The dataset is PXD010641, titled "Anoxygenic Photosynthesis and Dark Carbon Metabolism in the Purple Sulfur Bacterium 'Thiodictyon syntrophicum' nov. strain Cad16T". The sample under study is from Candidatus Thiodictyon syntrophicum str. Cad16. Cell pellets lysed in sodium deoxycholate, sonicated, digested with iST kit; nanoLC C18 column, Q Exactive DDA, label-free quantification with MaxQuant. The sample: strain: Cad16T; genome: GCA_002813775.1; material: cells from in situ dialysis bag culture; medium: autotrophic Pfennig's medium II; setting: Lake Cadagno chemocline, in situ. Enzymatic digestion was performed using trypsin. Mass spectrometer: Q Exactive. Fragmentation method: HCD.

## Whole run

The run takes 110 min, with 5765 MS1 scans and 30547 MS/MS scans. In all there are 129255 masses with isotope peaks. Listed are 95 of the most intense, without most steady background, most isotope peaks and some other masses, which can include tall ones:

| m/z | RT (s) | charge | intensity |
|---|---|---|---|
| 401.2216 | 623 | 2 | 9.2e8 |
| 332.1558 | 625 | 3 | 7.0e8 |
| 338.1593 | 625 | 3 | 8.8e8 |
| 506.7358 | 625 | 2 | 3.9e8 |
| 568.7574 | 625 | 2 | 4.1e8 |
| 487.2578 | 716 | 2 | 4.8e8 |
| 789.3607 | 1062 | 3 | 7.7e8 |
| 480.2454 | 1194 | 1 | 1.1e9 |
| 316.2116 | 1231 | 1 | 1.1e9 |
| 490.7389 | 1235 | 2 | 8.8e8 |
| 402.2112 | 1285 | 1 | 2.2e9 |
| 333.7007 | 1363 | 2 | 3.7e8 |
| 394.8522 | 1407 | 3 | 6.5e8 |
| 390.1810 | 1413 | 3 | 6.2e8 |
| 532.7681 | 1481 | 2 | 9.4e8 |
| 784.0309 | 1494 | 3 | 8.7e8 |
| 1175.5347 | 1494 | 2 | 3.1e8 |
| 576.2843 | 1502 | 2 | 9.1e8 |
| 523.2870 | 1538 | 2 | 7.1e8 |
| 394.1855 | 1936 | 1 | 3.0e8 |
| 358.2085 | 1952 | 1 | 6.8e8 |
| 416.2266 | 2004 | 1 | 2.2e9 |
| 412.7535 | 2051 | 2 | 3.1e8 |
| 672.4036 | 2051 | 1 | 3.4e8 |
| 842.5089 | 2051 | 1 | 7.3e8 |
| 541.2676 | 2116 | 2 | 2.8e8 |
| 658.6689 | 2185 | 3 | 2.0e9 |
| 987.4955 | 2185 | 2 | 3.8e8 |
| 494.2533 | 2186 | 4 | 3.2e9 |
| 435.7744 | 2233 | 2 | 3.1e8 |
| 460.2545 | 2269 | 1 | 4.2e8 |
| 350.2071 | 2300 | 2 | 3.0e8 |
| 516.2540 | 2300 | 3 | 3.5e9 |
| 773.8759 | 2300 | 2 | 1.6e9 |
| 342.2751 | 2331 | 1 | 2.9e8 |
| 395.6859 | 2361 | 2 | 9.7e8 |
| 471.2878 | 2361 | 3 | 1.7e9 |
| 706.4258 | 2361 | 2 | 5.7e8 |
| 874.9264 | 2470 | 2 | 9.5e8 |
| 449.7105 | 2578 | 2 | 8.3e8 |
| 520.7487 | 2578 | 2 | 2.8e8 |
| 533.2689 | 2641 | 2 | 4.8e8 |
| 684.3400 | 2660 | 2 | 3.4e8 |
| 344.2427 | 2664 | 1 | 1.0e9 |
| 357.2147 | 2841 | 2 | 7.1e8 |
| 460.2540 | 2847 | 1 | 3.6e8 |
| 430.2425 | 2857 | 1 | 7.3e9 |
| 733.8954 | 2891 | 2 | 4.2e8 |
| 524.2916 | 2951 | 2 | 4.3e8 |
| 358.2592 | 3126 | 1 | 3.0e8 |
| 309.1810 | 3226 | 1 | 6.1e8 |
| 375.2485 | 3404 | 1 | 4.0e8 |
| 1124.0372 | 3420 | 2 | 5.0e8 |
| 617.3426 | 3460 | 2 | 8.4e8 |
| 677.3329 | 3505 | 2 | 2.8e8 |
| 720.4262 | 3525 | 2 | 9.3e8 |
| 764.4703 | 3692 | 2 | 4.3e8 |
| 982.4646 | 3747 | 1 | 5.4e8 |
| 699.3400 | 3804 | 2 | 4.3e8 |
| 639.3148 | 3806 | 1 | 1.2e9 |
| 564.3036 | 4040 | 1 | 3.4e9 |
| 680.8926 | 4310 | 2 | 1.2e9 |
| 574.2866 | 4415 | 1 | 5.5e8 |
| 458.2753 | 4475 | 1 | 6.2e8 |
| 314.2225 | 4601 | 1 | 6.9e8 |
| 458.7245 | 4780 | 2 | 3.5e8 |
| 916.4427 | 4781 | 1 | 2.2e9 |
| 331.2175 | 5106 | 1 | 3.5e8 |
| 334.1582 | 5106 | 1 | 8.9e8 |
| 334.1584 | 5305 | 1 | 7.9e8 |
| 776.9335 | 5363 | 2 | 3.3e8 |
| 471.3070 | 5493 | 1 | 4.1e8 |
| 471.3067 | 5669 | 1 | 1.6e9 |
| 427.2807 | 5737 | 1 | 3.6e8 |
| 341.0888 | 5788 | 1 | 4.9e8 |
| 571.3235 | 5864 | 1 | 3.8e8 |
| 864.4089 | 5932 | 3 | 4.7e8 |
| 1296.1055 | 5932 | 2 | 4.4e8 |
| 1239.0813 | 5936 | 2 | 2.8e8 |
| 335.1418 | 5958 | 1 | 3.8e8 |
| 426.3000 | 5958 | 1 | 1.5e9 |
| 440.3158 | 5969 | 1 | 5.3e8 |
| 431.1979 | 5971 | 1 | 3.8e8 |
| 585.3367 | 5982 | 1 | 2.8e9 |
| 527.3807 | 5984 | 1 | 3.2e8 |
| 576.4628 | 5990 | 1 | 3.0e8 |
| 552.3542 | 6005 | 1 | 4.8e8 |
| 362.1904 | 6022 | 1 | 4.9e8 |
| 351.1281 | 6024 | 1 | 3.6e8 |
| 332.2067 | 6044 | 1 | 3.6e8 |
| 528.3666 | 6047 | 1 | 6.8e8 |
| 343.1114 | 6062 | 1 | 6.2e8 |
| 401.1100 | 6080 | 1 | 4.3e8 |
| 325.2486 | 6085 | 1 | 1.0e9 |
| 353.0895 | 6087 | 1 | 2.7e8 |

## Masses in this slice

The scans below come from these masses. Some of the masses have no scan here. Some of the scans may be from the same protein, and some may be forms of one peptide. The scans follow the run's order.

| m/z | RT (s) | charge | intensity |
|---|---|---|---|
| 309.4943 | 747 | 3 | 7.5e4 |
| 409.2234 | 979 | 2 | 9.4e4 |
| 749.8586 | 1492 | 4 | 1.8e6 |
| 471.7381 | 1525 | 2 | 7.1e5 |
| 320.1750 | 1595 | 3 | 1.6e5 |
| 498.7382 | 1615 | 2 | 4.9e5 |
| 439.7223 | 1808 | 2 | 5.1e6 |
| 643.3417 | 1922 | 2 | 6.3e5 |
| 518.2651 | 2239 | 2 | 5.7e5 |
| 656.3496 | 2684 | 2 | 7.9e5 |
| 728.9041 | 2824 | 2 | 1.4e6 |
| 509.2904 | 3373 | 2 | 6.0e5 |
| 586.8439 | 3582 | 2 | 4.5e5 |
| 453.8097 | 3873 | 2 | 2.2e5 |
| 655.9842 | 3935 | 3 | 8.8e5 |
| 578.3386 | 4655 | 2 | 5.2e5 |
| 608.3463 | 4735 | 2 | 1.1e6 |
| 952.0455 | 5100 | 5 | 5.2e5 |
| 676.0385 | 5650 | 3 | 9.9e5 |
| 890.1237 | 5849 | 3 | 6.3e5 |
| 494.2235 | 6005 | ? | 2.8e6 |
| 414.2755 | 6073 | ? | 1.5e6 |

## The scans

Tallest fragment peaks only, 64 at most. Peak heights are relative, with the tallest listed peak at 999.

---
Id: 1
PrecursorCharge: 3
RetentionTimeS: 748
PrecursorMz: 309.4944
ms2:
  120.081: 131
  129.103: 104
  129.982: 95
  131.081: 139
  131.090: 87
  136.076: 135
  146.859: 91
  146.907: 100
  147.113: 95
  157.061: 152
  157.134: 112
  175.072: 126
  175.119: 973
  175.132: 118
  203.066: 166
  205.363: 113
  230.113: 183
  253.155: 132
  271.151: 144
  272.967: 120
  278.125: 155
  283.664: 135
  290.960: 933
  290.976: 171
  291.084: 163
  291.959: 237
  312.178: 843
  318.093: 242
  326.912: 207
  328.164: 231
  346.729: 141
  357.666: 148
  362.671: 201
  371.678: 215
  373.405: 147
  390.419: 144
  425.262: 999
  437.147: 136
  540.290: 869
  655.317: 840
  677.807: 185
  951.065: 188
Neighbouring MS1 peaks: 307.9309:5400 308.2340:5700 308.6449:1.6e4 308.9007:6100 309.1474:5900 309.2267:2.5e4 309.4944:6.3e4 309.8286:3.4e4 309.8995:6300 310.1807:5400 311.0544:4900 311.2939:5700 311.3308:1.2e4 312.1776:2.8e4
Assignment: LASDDLHR
ID confidence: very high, 99%
Labelled peaks: 157.134 a2 | 175.072 int SD-CO | 175.119 y1 | 203.066 int SD | 312.178 y2 | 318.093 int SDD | 328.164 y5²⁺ | 362.671 y6-H2O²⁺ | 371.678 y6²⁺ | 425.262 y3 | 540.290 y4 | 655.317 y5

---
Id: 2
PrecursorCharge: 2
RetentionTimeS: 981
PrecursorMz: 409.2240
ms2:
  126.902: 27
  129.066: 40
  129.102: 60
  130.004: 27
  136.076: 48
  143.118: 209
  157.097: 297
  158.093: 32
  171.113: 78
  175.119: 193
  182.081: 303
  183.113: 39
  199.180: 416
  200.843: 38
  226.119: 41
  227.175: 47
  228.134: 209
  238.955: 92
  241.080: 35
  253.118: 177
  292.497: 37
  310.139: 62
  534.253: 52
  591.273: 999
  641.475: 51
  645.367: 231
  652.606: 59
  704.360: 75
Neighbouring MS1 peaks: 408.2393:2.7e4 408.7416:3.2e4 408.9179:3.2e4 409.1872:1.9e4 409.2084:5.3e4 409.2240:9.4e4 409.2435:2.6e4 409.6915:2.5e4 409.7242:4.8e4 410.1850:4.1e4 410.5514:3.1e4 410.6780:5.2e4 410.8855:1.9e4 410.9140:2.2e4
Assignment: LIGETER
ID confidence: very high, 98%
Labelled peaks: 143.118 int IG-CO | 158.093 y1-NH3 | 171.113 int IG | 175.119 y1 | 199.180 a2 | 227.175 b2 | 534.253 y4 | 591.273 y5 | 704.360 y6

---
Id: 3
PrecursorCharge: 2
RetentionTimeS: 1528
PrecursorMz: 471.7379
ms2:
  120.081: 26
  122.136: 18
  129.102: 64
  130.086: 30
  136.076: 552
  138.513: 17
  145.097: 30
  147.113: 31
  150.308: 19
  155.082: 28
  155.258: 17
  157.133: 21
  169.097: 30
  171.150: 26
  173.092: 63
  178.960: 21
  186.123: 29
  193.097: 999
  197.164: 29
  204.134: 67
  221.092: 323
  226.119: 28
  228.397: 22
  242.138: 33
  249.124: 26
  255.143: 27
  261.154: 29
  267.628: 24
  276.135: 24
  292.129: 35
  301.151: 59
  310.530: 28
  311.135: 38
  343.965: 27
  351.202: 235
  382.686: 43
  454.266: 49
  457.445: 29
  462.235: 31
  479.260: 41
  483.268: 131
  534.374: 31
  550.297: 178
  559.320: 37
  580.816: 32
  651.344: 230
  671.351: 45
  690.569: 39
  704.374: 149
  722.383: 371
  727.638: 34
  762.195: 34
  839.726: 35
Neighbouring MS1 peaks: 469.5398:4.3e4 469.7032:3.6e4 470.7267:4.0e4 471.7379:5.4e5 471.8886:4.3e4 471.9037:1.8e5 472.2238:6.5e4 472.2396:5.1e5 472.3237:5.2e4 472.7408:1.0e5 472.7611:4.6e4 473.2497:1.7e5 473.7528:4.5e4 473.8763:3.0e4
Assignment: GYATAQFGK
ID confidence: very high, 99%
Labelled peaks: 120.081 immonium F | 129.102 y1-H2O | 130.086 y1-NH3 | 136.076 immonium Y | 145.097 int AT-CO | 147.113 y1 | 155.082 int AT-H2O | 173.092 int AT | 186.123 y2-H2O | 193.097 a2 | 204.134 y2 | 221.092 b2 | 276.135 int QF | 292.129 b3 | 301.151 int TAQ | 351.202 y3 | 462.235 y4-NH3 | 479.260 y4 | 550.297 y5 | 651.344 y6 | 704.374 y7-H2O | 722.383 y7

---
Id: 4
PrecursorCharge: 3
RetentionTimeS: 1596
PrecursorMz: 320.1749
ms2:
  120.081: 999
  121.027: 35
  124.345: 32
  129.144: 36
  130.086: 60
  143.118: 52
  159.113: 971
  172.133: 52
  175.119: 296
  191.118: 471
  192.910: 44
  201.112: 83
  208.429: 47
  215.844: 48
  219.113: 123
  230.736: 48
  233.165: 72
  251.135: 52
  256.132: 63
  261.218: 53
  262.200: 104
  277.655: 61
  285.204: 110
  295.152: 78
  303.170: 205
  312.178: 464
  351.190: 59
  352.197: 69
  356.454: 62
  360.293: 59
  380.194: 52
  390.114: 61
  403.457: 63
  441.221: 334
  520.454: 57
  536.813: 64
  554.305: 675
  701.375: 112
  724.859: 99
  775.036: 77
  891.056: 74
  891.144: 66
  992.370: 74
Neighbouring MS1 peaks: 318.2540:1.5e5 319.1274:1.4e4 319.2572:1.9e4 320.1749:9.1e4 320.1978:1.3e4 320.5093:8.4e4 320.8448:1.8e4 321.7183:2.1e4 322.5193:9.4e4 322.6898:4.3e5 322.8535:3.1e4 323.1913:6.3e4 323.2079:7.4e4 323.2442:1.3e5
Assignment: SVAFLEHR
ID confidence: very high, 99%
Labelled peaks: 120.081 immonium F | 159.113 a2 | 175.119 y1 | 191.118 int AF-CO | 219.113 int AF | 277.655 y4²⁺ | 295.152 y2-NH3 | 312.178 y2 | 351.190 y5²⁺ | 380.194 int LEH | 441.221 y3 | 554.305 y4 | 701.375 y5

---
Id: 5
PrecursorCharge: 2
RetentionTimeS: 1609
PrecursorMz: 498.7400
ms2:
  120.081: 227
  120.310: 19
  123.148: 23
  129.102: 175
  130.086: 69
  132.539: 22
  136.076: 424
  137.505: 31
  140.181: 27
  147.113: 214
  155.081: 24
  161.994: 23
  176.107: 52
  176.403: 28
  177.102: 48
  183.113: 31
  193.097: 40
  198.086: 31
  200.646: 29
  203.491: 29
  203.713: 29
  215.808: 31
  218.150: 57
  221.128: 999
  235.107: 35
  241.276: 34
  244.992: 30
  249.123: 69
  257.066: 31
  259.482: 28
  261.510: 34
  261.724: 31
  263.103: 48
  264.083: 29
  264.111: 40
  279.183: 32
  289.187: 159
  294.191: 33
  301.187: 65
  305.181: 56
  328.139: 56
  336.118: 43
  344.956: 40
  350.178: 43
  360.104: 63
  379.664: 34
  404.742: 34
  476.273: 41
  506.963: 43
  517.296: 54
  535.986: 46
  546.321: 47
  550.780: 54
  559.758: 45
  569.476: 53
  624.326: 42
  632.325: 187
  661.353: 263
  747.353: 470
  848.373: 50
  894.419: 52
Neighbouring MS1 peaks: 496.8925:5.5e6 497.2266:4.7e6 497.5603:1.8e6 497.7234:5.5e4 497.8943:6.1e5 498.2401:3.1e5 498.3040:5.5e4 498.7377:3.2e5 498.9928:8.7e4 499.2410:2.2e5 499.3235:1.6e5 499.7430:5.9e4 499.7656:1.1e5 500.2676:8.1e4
Assignment: TFDDEVAAK via the M+1 peak
ID confidence: very high, 99%
Labelled peaks: 120.081 immonium F | 129.102 y1-H2O | 130.086 y1-NH3 | 147.113 y1 | 218.150 y2 | 221.128 a2 | 235.107 int FD-CO | 249.123 b2 | 263.103 int FD | 289.187 y3 | 360.104 int DDE | 517.296 y5 | 632.325 y6 | 747.353 y7 | 894.419 y8

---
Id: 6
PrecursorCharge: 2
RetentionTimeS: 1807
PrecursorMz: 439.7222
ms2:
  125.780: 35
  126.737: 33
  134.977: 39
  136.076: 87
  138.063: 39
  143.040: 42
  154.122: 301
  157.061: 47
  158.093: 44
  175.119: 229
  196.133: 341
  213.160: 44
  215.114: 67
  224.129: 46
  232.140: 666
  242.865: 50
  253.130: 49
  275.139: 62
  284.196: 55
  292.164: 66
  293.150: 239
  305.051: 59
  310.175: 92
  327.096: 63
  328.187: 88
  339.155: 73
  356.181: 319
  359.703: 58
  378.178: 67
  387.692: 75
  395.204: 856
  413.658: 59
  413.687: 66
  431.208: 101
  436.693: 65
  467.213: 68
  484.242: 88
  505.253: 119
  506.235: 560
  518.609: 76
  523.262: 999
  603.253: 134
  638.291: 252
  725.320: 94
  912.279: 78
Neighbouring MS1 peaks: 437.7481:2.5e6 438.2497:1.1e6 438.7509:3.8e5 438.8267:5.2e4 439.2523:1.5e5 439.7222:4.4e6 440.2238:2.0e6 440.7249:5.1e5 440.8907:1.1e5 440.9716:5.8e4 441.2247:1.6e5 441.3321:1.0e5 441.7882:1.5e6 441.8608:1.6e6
Assignment: none found

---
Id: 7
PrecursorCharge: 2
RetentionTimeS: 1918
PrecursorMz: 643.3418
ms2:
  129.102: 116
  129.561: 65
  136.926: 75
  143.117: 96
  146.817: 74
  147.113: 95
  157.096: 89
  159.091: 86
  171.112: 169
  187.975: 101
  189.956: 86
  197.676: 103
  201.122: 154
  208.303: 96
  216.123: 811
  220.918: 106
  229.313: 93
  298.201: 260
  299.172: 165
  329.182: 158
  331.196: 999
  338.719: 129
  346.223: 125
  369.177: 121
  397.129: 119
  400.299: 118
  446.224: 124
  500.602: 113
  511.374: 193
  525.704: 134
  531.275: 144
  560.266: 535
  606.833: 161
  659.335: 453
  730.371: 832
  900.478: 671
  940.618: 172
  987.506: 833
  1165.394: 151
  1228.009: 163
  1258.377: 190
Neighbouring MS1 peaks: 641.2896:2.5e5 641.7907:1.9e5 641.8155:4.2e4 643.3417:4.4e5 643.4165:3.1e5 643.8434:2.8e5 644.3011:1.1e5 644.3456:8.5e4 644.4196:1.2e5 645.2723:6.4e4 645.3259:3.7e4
Assignment: LGQSGLAVNDPSK
ID confidence: very high, 99%
Labelled peaks: 129.102 y1-H2O | 143.117 a2 | 147.113 y1 | 171.112 b2 | 299.172 b3 | 329.182 int SGLA | 331.196 y3 | 369.177 b4-NH3 | 446.224 y4 | 560.266 y5 | 659.335 y6 | 730.371 y7 | 900.478 y9 | 987.506 y10

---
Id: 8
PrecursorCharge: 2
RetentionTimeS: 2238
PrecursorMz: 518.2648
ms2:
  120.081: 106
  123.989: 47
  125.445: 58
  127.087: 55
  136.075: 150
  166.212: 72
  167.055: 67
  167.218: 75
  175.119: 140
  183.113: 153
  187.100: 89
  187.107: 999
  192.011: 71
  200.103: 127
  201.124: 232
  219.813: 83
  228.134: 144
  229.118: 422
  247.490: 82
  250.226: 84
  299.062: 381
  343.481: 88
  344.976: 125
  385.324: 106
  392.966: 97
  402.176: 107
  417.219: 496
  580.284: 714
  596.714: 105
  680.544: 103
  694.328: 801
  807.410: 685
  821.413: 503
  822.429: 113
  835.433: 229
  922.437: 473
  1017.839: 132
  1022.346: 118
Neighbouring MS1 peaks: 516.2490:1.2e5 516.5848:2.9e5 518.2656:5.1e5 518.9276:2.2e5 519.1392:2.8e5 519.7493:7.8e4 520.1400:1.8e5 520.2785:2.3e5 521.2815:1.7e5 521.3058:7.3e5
Assignment: IDLNYGNAR
ID confidence: very high, 99%
Labelled peaks: 136.075 immonium Y | 175.119 y1 | 201.124 a2 | 228.134 int LN | 229.118 b2 | 417.219 y4 | 580.284 y5 | 694.328 y6 | 807.410 y7 | 922.437 y8

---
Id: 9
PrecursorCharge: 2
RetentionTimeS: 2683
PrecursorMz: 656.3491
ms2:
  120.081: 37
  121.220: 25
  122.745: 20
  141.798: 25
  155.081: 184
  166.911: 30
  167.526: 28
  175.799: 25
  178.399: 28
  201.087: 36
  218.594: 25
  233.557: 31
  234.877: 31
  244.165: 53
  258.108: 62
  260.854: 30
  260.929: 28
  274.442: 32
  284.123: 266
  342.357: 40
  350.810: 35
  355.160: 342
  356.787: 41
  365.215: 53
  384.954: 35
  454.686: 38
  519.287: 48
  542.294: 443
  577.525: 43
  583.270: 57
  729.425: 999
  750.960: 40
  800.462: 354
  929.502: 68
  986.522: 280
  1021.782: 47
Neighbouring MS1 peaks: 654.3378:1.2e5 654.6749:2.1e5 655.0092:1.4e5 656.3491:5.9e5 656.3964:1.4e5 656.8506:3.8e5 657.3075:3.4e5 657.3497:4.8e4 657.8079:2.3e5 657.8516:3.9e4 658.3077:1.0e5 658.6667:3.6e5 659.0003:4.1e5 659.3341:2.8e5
Assignment: IDPGEAPLATATR
ID confidence: very high, 99%
Labelled peaks: 155.081 int PG | 201.087 int EA | 258.108 int GEA | 284.123 int PGE | 355.160 int PGEA | 365.215 y7²⁺ | 519.287 y5 | 542.294 y11²⁺ | 583.270 b6 | 729.425 y7 | 800.462 y8 | 929.502 y9 | 986.522 y10

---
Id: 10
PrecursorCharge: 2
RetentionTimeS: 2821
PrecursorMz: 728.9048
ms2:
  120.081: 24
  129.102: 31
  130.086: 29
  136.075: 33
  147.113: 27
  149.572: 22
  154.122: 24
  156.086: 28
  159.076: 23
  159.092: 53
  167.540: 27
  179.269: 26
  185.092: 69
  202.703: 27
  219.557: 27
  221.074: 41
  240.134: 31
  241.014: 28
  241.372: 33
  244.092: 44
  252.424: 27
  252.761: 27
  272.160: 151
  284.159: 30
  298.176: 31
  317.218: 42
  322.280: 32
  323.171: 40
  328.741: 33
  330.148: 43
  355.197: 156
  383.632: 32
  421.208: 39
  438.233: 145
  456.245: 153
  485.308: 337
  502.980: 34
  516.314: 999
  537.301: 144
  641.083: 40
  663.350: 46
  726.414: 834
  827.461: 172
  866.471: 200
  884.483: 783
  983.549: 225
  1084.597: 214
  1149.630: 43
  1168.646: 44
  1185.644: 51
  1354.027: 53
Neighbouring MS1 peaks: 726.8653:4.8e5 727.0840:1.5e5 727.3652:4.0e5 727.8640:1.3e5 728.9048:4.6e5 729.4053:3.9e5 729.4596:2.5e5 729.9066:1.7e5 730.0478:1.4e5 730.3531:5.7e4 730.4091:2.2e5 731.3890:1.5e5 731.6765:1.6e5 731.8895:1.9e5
Assignment: TGLTTVGTPGSPAGLK
ID confidence: very high, 99%
Labelled peaks: 129.102 y1-H2O | 130.086 y1-NH3 | 147.113 y1 | 159.076 b2 | 185.092 int SP | 272.160 b3 | 317.218 y3 | 355.197 b4-H2O | 456.245 b5-H2O | 485.308 y5 | 726.414 y8 | 827.461 y9 | 866.471 y10-H2O | 884.483 y10 | 983.549 y11 | 1084.597 y12 | 1185.644 y13

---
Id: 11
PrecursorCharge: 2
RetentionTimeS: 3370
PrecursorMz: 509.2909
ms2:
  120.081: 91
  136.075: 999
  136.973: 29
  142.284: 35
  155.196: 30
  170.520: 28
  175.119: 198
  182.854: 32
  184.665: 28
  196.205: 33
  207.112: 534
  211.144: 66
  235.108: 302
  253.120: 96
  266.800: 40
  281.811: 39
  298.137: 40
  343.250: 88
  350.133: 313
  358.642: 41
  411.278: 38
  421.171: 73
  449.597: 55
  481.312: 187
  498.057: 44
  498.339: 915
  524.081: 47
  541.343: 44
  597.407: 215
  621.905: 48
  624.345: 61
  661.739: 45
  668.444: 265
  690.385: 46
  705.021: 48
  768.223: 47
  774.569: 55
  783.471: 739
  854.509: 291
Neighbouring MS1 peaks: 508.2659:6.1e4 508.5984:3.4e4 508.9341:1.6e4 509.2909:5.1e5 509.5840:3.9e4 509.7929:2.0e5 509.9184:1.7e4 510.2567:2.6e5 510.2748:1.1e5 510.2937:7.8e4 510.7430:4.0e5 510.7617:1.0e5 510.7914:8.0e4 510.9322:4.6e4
Assignment: YADAVPLLR
ID confidence: very high, 99%
Labelled peaks: 136.075 immonium Y | 175.119 y1 | 207.112 a2 | 211.144 int PL | 235.108 b2 | 350.133 b3 | 421.171 b4 | 481.312 y4-NH3 | 498.339 y4 | 597.407 y5 | 668.444 y6 | 783.471 y7 | 854.509 y8

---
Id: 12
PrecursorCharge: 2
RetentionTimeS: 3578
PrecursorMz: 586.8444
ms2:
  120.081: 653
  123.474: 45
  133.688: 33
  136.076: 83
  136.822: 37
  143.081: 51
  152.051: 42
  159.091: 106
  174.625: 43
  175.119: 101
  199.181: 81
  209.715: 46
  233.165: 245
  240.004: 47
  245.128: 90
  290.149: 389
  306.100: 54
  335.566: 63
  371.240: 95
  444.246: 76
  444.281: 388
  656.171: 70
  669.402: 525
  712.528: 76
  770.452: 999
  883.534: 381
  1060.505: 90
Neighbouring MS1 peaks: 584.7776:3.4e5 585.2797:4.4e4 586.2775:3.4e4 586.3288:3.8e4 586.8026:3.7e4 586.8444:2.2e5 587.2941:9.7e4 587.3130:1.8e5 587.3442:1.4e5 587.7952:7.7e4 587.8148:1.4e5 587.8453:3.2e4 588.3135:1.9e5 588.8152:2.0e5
Assignment: AAFITGQLPVR
ID confidence: very high, 99%
Labelled peaks: 120.081 immonium F | 143.081 b2 | 175.119 y1 | 290.149 b3 | 371.240 y3 | 669.402 y6 | 770.452 y7 | 883.534 y8

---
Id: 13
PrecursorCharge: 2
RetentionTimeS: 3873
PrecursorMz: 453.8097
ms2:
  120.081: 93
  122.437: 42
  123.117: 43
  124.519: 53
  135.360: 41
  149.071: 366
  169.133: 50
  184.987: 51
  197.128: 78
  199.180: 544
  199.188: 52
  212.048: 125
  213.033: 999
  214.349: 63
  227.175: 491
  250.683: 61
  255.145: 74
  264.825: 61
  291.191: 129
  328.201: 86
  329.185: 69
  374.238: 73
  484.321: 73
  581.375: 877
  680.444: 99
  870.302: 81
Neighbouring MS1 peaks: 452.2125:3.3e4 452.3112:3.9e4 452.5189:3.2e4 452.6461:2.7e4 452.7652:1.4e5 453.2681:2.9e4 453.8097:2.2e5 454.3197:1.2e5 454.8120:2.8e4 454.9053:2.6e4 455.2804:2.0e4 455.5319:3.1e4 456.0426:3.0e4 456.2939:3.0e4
Assignment: ILVPVLPR
ID confidence: moderate, 70%
Competing matches: another sequence or form (very low, 30%)
Labelled peaks: 169.133 int VP-CO | 197.128 int VP | 199.180 a2 | 227.175 b2 | 255.145 y2-NH3 | 291.191 y5²⁺ | 484.321 y4 | 581.375 y5 | 680.444 y6

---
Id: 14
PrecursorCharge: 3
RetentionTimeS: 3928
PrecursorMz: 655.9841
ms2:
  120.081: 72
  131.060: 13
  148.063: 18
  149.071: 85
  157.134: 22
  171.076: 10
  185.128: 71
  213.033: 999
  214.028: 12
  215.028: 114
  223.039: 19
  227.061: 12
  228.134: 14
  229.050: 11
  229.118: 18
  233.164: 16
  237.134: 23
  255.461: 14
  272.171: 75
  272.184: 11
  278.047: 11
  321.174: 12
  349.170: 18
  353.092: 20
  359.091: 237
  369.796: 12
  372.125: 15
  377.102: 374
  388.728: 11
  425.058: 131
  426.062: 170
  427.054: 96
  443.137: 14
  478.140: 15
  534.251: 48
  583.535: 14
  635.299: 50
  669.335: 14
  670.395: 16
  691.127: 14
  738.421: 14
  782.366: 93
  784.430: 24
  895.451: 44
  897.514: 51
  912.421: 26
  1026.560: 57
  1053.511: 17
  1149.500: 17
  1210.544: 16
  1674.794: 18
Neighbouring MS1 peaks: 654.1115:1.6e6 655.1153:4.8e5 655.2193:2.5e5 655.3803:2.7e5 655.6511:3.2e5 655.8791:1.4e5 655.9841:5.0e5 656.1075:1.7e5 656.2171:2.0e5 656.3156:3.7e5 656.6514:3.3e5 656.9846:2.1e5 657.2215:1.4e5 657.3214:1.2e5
Assignment: VHLDGFDQSALFTGQSDK via the M+1 peak
ID confidence: high, 90%
Labelled peaks: 120.081 immonium F | 237.134 b2 | 349.170 y3 | 534.251 y5 | 635.299 y6 | 669.335 b6 | 782.366 y7 | 895.451 y8 | 912.421 b8 | 1053.511 y10

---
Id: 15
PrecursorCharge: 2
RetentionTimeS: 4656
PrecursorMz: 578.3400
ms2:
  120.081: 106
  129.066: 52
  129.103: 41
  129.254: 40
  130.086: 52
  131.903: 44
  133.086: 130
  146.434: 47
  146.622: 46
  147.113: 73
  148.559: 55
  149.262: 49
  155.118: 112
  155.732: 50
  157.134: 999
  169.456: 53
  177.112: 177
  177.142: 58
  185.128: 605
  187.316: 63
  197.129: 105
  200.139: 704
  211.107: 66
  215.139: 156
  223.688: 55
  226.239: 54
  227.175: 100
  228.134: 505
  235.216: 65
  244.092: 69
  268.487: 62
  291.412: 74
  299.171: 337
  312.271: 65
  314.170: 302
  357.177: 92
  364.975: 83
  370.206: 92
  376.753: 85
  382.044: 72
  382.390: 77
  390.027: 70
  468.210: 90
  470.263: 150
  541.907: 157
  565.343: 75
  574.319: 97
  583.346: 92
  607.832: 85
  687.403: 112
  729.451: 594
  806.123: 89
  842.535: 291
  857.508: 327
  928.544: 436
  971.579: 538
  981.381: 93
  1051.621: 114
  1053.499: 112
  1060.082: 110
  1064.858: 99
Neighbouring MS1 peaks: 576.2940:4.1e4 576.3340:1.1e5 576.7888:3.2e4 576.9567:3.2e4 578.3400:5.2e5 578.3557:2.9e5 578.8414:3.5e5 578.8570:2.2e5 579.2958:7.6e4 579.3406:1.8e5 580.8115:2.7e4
Assignment: NLAAVLANLEK
ID confidence: very high, 99%
Labelled peaks: 129.103 y1-H2O | 130.086 y1-NH3 | 147.113 y1 | 200.139 a2 | 211.107 b2-NH3 | 228.134 b2 | 299.171 b3 | 357.177 int NLE | 370.206 b4 | 574.319 y5 | 687.403 y6 | 857.508 y8 | 928.544 y9
Probable second peptide in the scan: AIEIGADLLIK/2 at m/z 578.35, with 185.128 b2 | 314.170 b3 | 729.451 y7 | 842.535 y8 | 971.579 y9

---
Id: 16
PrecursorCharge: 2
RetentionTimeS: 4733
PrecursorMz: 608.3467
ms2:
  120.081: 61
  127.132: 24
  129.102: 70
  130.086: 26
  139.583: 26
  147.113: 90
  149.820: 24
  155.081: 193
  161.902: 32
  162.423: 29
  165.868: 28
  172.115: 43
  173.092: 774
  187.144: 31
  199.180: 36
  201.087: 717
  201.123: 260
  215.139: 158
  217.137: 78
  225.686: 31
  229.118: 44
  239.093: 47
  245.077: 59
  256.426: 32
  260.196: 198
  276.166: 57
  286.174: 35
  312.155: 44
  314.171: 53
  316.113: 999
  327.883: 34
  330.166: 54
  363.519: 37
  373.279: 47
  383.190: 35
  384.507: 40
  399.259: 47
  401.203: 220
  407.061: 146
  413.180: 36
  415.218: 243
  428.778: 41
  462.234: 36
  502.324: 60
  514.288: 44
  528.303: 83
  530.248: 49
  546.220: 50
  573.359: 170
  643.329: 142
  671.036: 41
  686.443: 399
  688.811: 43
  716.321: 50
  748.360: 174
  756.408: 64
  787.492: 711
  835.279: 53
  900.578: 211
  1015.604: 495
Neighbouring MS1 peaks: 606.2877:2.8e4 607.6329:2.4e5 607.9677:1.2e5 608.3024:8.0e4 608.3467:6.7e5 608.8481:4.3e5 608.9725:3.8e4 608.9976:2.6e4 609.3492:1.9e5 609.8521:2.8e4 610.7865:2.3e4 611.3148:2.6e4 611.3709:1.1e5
Assignment: AEDITLAEILK
ID confidence: very high, 99%
Labelled peaks: 129.102 y1-H2O | 130.086 y1-NH3 | 147.113 y1 | 173.092 a2 | 187.144 int IT-CO | 201.087 b2 | 201.123 int DI-CO | 215.139 int IT | 229.118 int DI | 245.077 int ED | 260.196 y2 | 286.174 int TLA | 312.155 int DIT-H2O | 314.171 int LAE | 316.113 b3 | 330.166 int DIT | 373.279 y3 | 399.259 int ITLA | 415.218 int TLAE | 502.324 y4 | 530.248 b5 | 573.359 y5 | 643.329 b6 | 686.443 y6 | 787.492 y7 | 900.578 y8 | 1015.604 y9

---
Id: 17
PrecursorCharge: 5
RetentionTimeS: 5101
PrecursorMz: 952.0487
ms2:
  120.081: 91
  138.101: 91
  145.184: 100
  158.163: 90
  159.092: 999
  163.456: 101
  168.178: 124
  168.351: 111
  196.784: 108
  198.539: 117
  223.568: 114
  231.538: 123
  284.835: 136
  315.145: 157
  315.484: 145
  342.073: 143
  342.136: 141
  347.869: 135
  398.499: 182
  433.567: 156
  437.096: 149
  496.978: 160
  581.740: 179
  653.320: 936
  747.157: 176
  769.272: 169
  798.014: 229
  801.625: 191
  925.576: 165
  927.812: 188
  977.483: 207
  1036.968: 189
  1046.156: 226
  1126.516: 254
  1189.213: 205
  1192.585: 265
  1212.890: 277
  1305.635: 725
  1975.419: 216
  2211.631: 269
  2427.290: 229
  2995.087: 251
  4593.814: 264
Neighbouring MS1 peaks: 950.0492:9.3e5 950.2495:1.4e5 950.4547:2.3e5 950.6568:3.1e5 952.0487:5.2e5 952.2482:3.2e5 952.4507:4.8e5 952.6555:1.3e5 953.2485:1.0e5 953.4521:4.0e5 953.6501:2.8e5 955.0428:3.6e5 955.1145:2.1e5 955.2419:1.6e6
Assignment: no reliable match

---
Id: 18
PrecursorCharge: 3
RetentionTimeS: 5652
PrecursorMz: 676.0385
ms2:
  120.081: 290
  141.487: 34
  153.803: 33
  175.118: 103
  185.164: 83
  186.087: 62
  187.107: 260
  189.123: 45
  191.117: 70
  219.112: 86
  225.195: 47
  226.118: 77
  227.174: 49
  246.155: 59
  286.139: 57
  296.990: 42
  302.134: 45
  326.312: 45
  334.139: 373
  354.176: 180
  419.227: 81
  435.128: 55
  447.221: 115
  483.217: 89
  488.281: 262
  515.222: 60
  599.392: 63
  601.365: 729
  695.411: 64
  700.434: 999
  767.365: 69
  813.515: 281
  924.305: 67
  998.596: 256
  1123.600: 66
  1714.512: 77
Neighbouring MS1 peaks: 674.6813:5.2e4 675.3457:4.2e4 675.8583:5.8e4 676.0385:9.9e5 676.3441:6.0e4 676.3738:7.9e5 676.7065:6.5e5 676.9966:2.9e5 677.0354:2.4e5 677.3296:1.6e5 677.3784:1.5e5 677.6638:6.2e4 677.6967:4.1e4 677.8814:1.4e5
Assignment: FADLPQQEVGQIVLEIAR
ID confidence: very high, 99%
Labelled peaks: 120.081 immonium F | 175.118 y1 | 186.087 int GQ | 191.117 a2 | 219.112 b2 | 226.118 int PQ | 246.155 y2 | 286.139 int EVG | 334.139 b3 | 354.176 int PQQ | 419.227 a4 | 447.221 b4 | 483.217 int PQQE | 488.281 y4 | 601.365 y5 | 700.434 y6 | 813.515 y7 | 998.596 y9

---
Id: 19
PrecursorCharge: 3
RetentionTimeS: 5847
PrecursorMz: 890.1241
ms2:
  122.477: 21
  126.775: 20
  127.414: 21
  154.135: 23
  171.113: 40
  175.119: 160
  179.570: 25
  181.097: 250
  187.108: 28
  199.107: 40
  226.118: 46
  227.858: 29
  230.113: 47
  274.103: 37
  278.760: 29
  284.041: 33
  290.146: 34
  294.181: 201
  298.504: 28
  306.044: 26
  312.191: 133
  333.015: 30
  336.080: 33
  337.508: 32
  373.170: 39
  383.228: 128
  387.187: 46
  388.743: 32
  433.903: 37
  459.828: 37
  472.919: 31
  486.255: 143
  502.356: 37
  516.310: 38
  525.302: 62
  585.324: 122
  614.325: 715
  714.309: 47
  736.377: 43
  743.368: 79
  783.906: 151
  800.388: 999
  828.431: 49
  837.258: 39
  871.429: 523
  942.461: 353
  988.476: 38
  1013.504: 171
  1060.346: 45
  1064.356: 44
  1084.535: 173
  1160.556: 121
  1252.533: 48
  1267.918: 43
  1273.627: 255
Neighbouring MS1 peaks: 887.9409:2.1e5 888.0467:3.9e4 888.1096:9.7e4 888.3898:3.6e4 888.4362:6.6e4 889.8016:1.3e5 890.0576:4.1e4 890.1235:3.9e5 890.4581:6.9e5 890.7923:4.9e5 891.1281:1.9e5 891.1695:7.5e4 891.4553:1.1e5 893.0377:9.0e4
Assignment: VSGEIVDMTDLLPTLAAAAGEPGAVDR
ID confidence: very high, 99%
Labelled peaks: 171.113 int AV | 175.119 y1 | 181.097 int PT-H2O | 187.108 b2 | 199.107 int PT | 226.118 b3-H2O | 274.103 int SGE | 290.146 y2 | 294.181 int LPT-H2O | 312.191 int LPT | 373.170 b4 | 383.228 int PTLA | 387.187 int SGEI | 486.255 b5 | 525.302 int PTLAAA | 585.324 b6 | 614.325 y6 | 743.368 y7 | 800.388 y8 | 871.429 y9 | 942.461 y10 | 1013.504 y11 | 1084.535 y12 | 1160.556 b11 | 1273.627 b12

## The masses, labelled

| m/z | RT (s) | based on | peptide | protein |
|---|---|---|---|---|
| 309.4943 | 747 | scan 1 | LASDDLHR | Uncharacterized protein (A0A2K8U2K3) |
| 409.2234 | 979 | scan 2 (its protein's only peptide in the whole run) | LIGETER | smpB (rests on one peptide) |
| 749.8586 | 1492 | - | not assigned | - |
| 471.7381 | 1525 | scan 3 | GYATAQFGK | Arylsulfatase (A0A2K8U560) |
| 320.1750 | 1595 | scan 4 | SVAFLEHR | Arylsulfatase (A0A2K8U560) |
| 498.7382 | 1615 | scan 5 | TFDDEVAAK via the M+1 peak | Arylsulfatase (A0A2K8U560) |
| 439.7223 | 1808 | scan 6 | not assigned | - |
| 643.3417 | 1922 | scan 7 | LGQSGLAVNDPSK | Uncharacterized protein (A0A2K8U2K3) |
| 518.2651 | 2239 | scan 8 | IDLNYGNAR | Uncharacterized protein (A0A2K8U2K3) |
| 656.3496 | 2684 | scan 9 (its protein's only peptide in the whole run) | IDPGEAPLATATR | GDP-mannose pyrophosphatase (A0A2K8UBL6) (rests on one peptide) |
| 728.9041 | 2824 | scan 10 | TGLTTVGTPGSPAGLK | Arylsulfatase (A0A2K8U560) |
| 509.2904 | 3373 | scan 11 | YADAVPLLR | Uncharacterized protein (A0A2K8U2K3) |
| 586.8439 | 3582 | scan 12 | AAFITGQLPVR | Arylsulfatase (A0A2K8U560) |
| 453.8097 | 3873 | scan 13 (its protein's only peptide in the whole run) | ILVPVLPR (uncertain) | cobQ, if the peptide is right (rests on one peptide) |
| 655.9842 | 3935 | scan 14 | VHLDGFDQSALFTGQSDK via the M+1 peak | Arylsulfatase (A0A2K8U560) |
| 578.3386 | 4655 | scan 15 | NLAAVLANLEK | Uncharacterized protein (A0A2K8U2K3) |
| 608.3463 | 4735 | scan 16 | AEDITLAEILK | Arylsulfatase (A0A2K8U560) |
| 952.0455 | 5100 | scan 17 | not assigned | - |
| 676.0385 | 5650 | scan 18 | FADLPQQEVGQIVLEIAR | Uncharacterized protein (A0A2K8U2K3) |
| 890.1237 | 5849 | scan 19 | VSGEIVDMTDLLPTLAAAAGEPGAVDR | Arylsulfatase (A0A2K8U560) |
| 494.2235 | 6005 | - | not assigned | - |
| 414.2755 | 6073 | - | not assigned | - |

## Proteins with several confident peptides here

- Scans 1, 7, 8, 11, 15 and 18: 6 peptides of Uncharacterized protein (THSYN_01770, A0A2K8U2K3, Candidatus Thiodictyon). These scans cover residues 134-142, 178-197, 255-262 and 283-313 of its 365 residues.
- Scans 3, 4, 5, 10, 12, 14, 16 and 19: 8 peptides of Arylsulfatase (THSYN_06980, A0A2K8U560, Candidatus Thiodictyon). These scans cover residues 92-129, 132-140, 214-230, 346-372 and 386-403 of its 522 residues.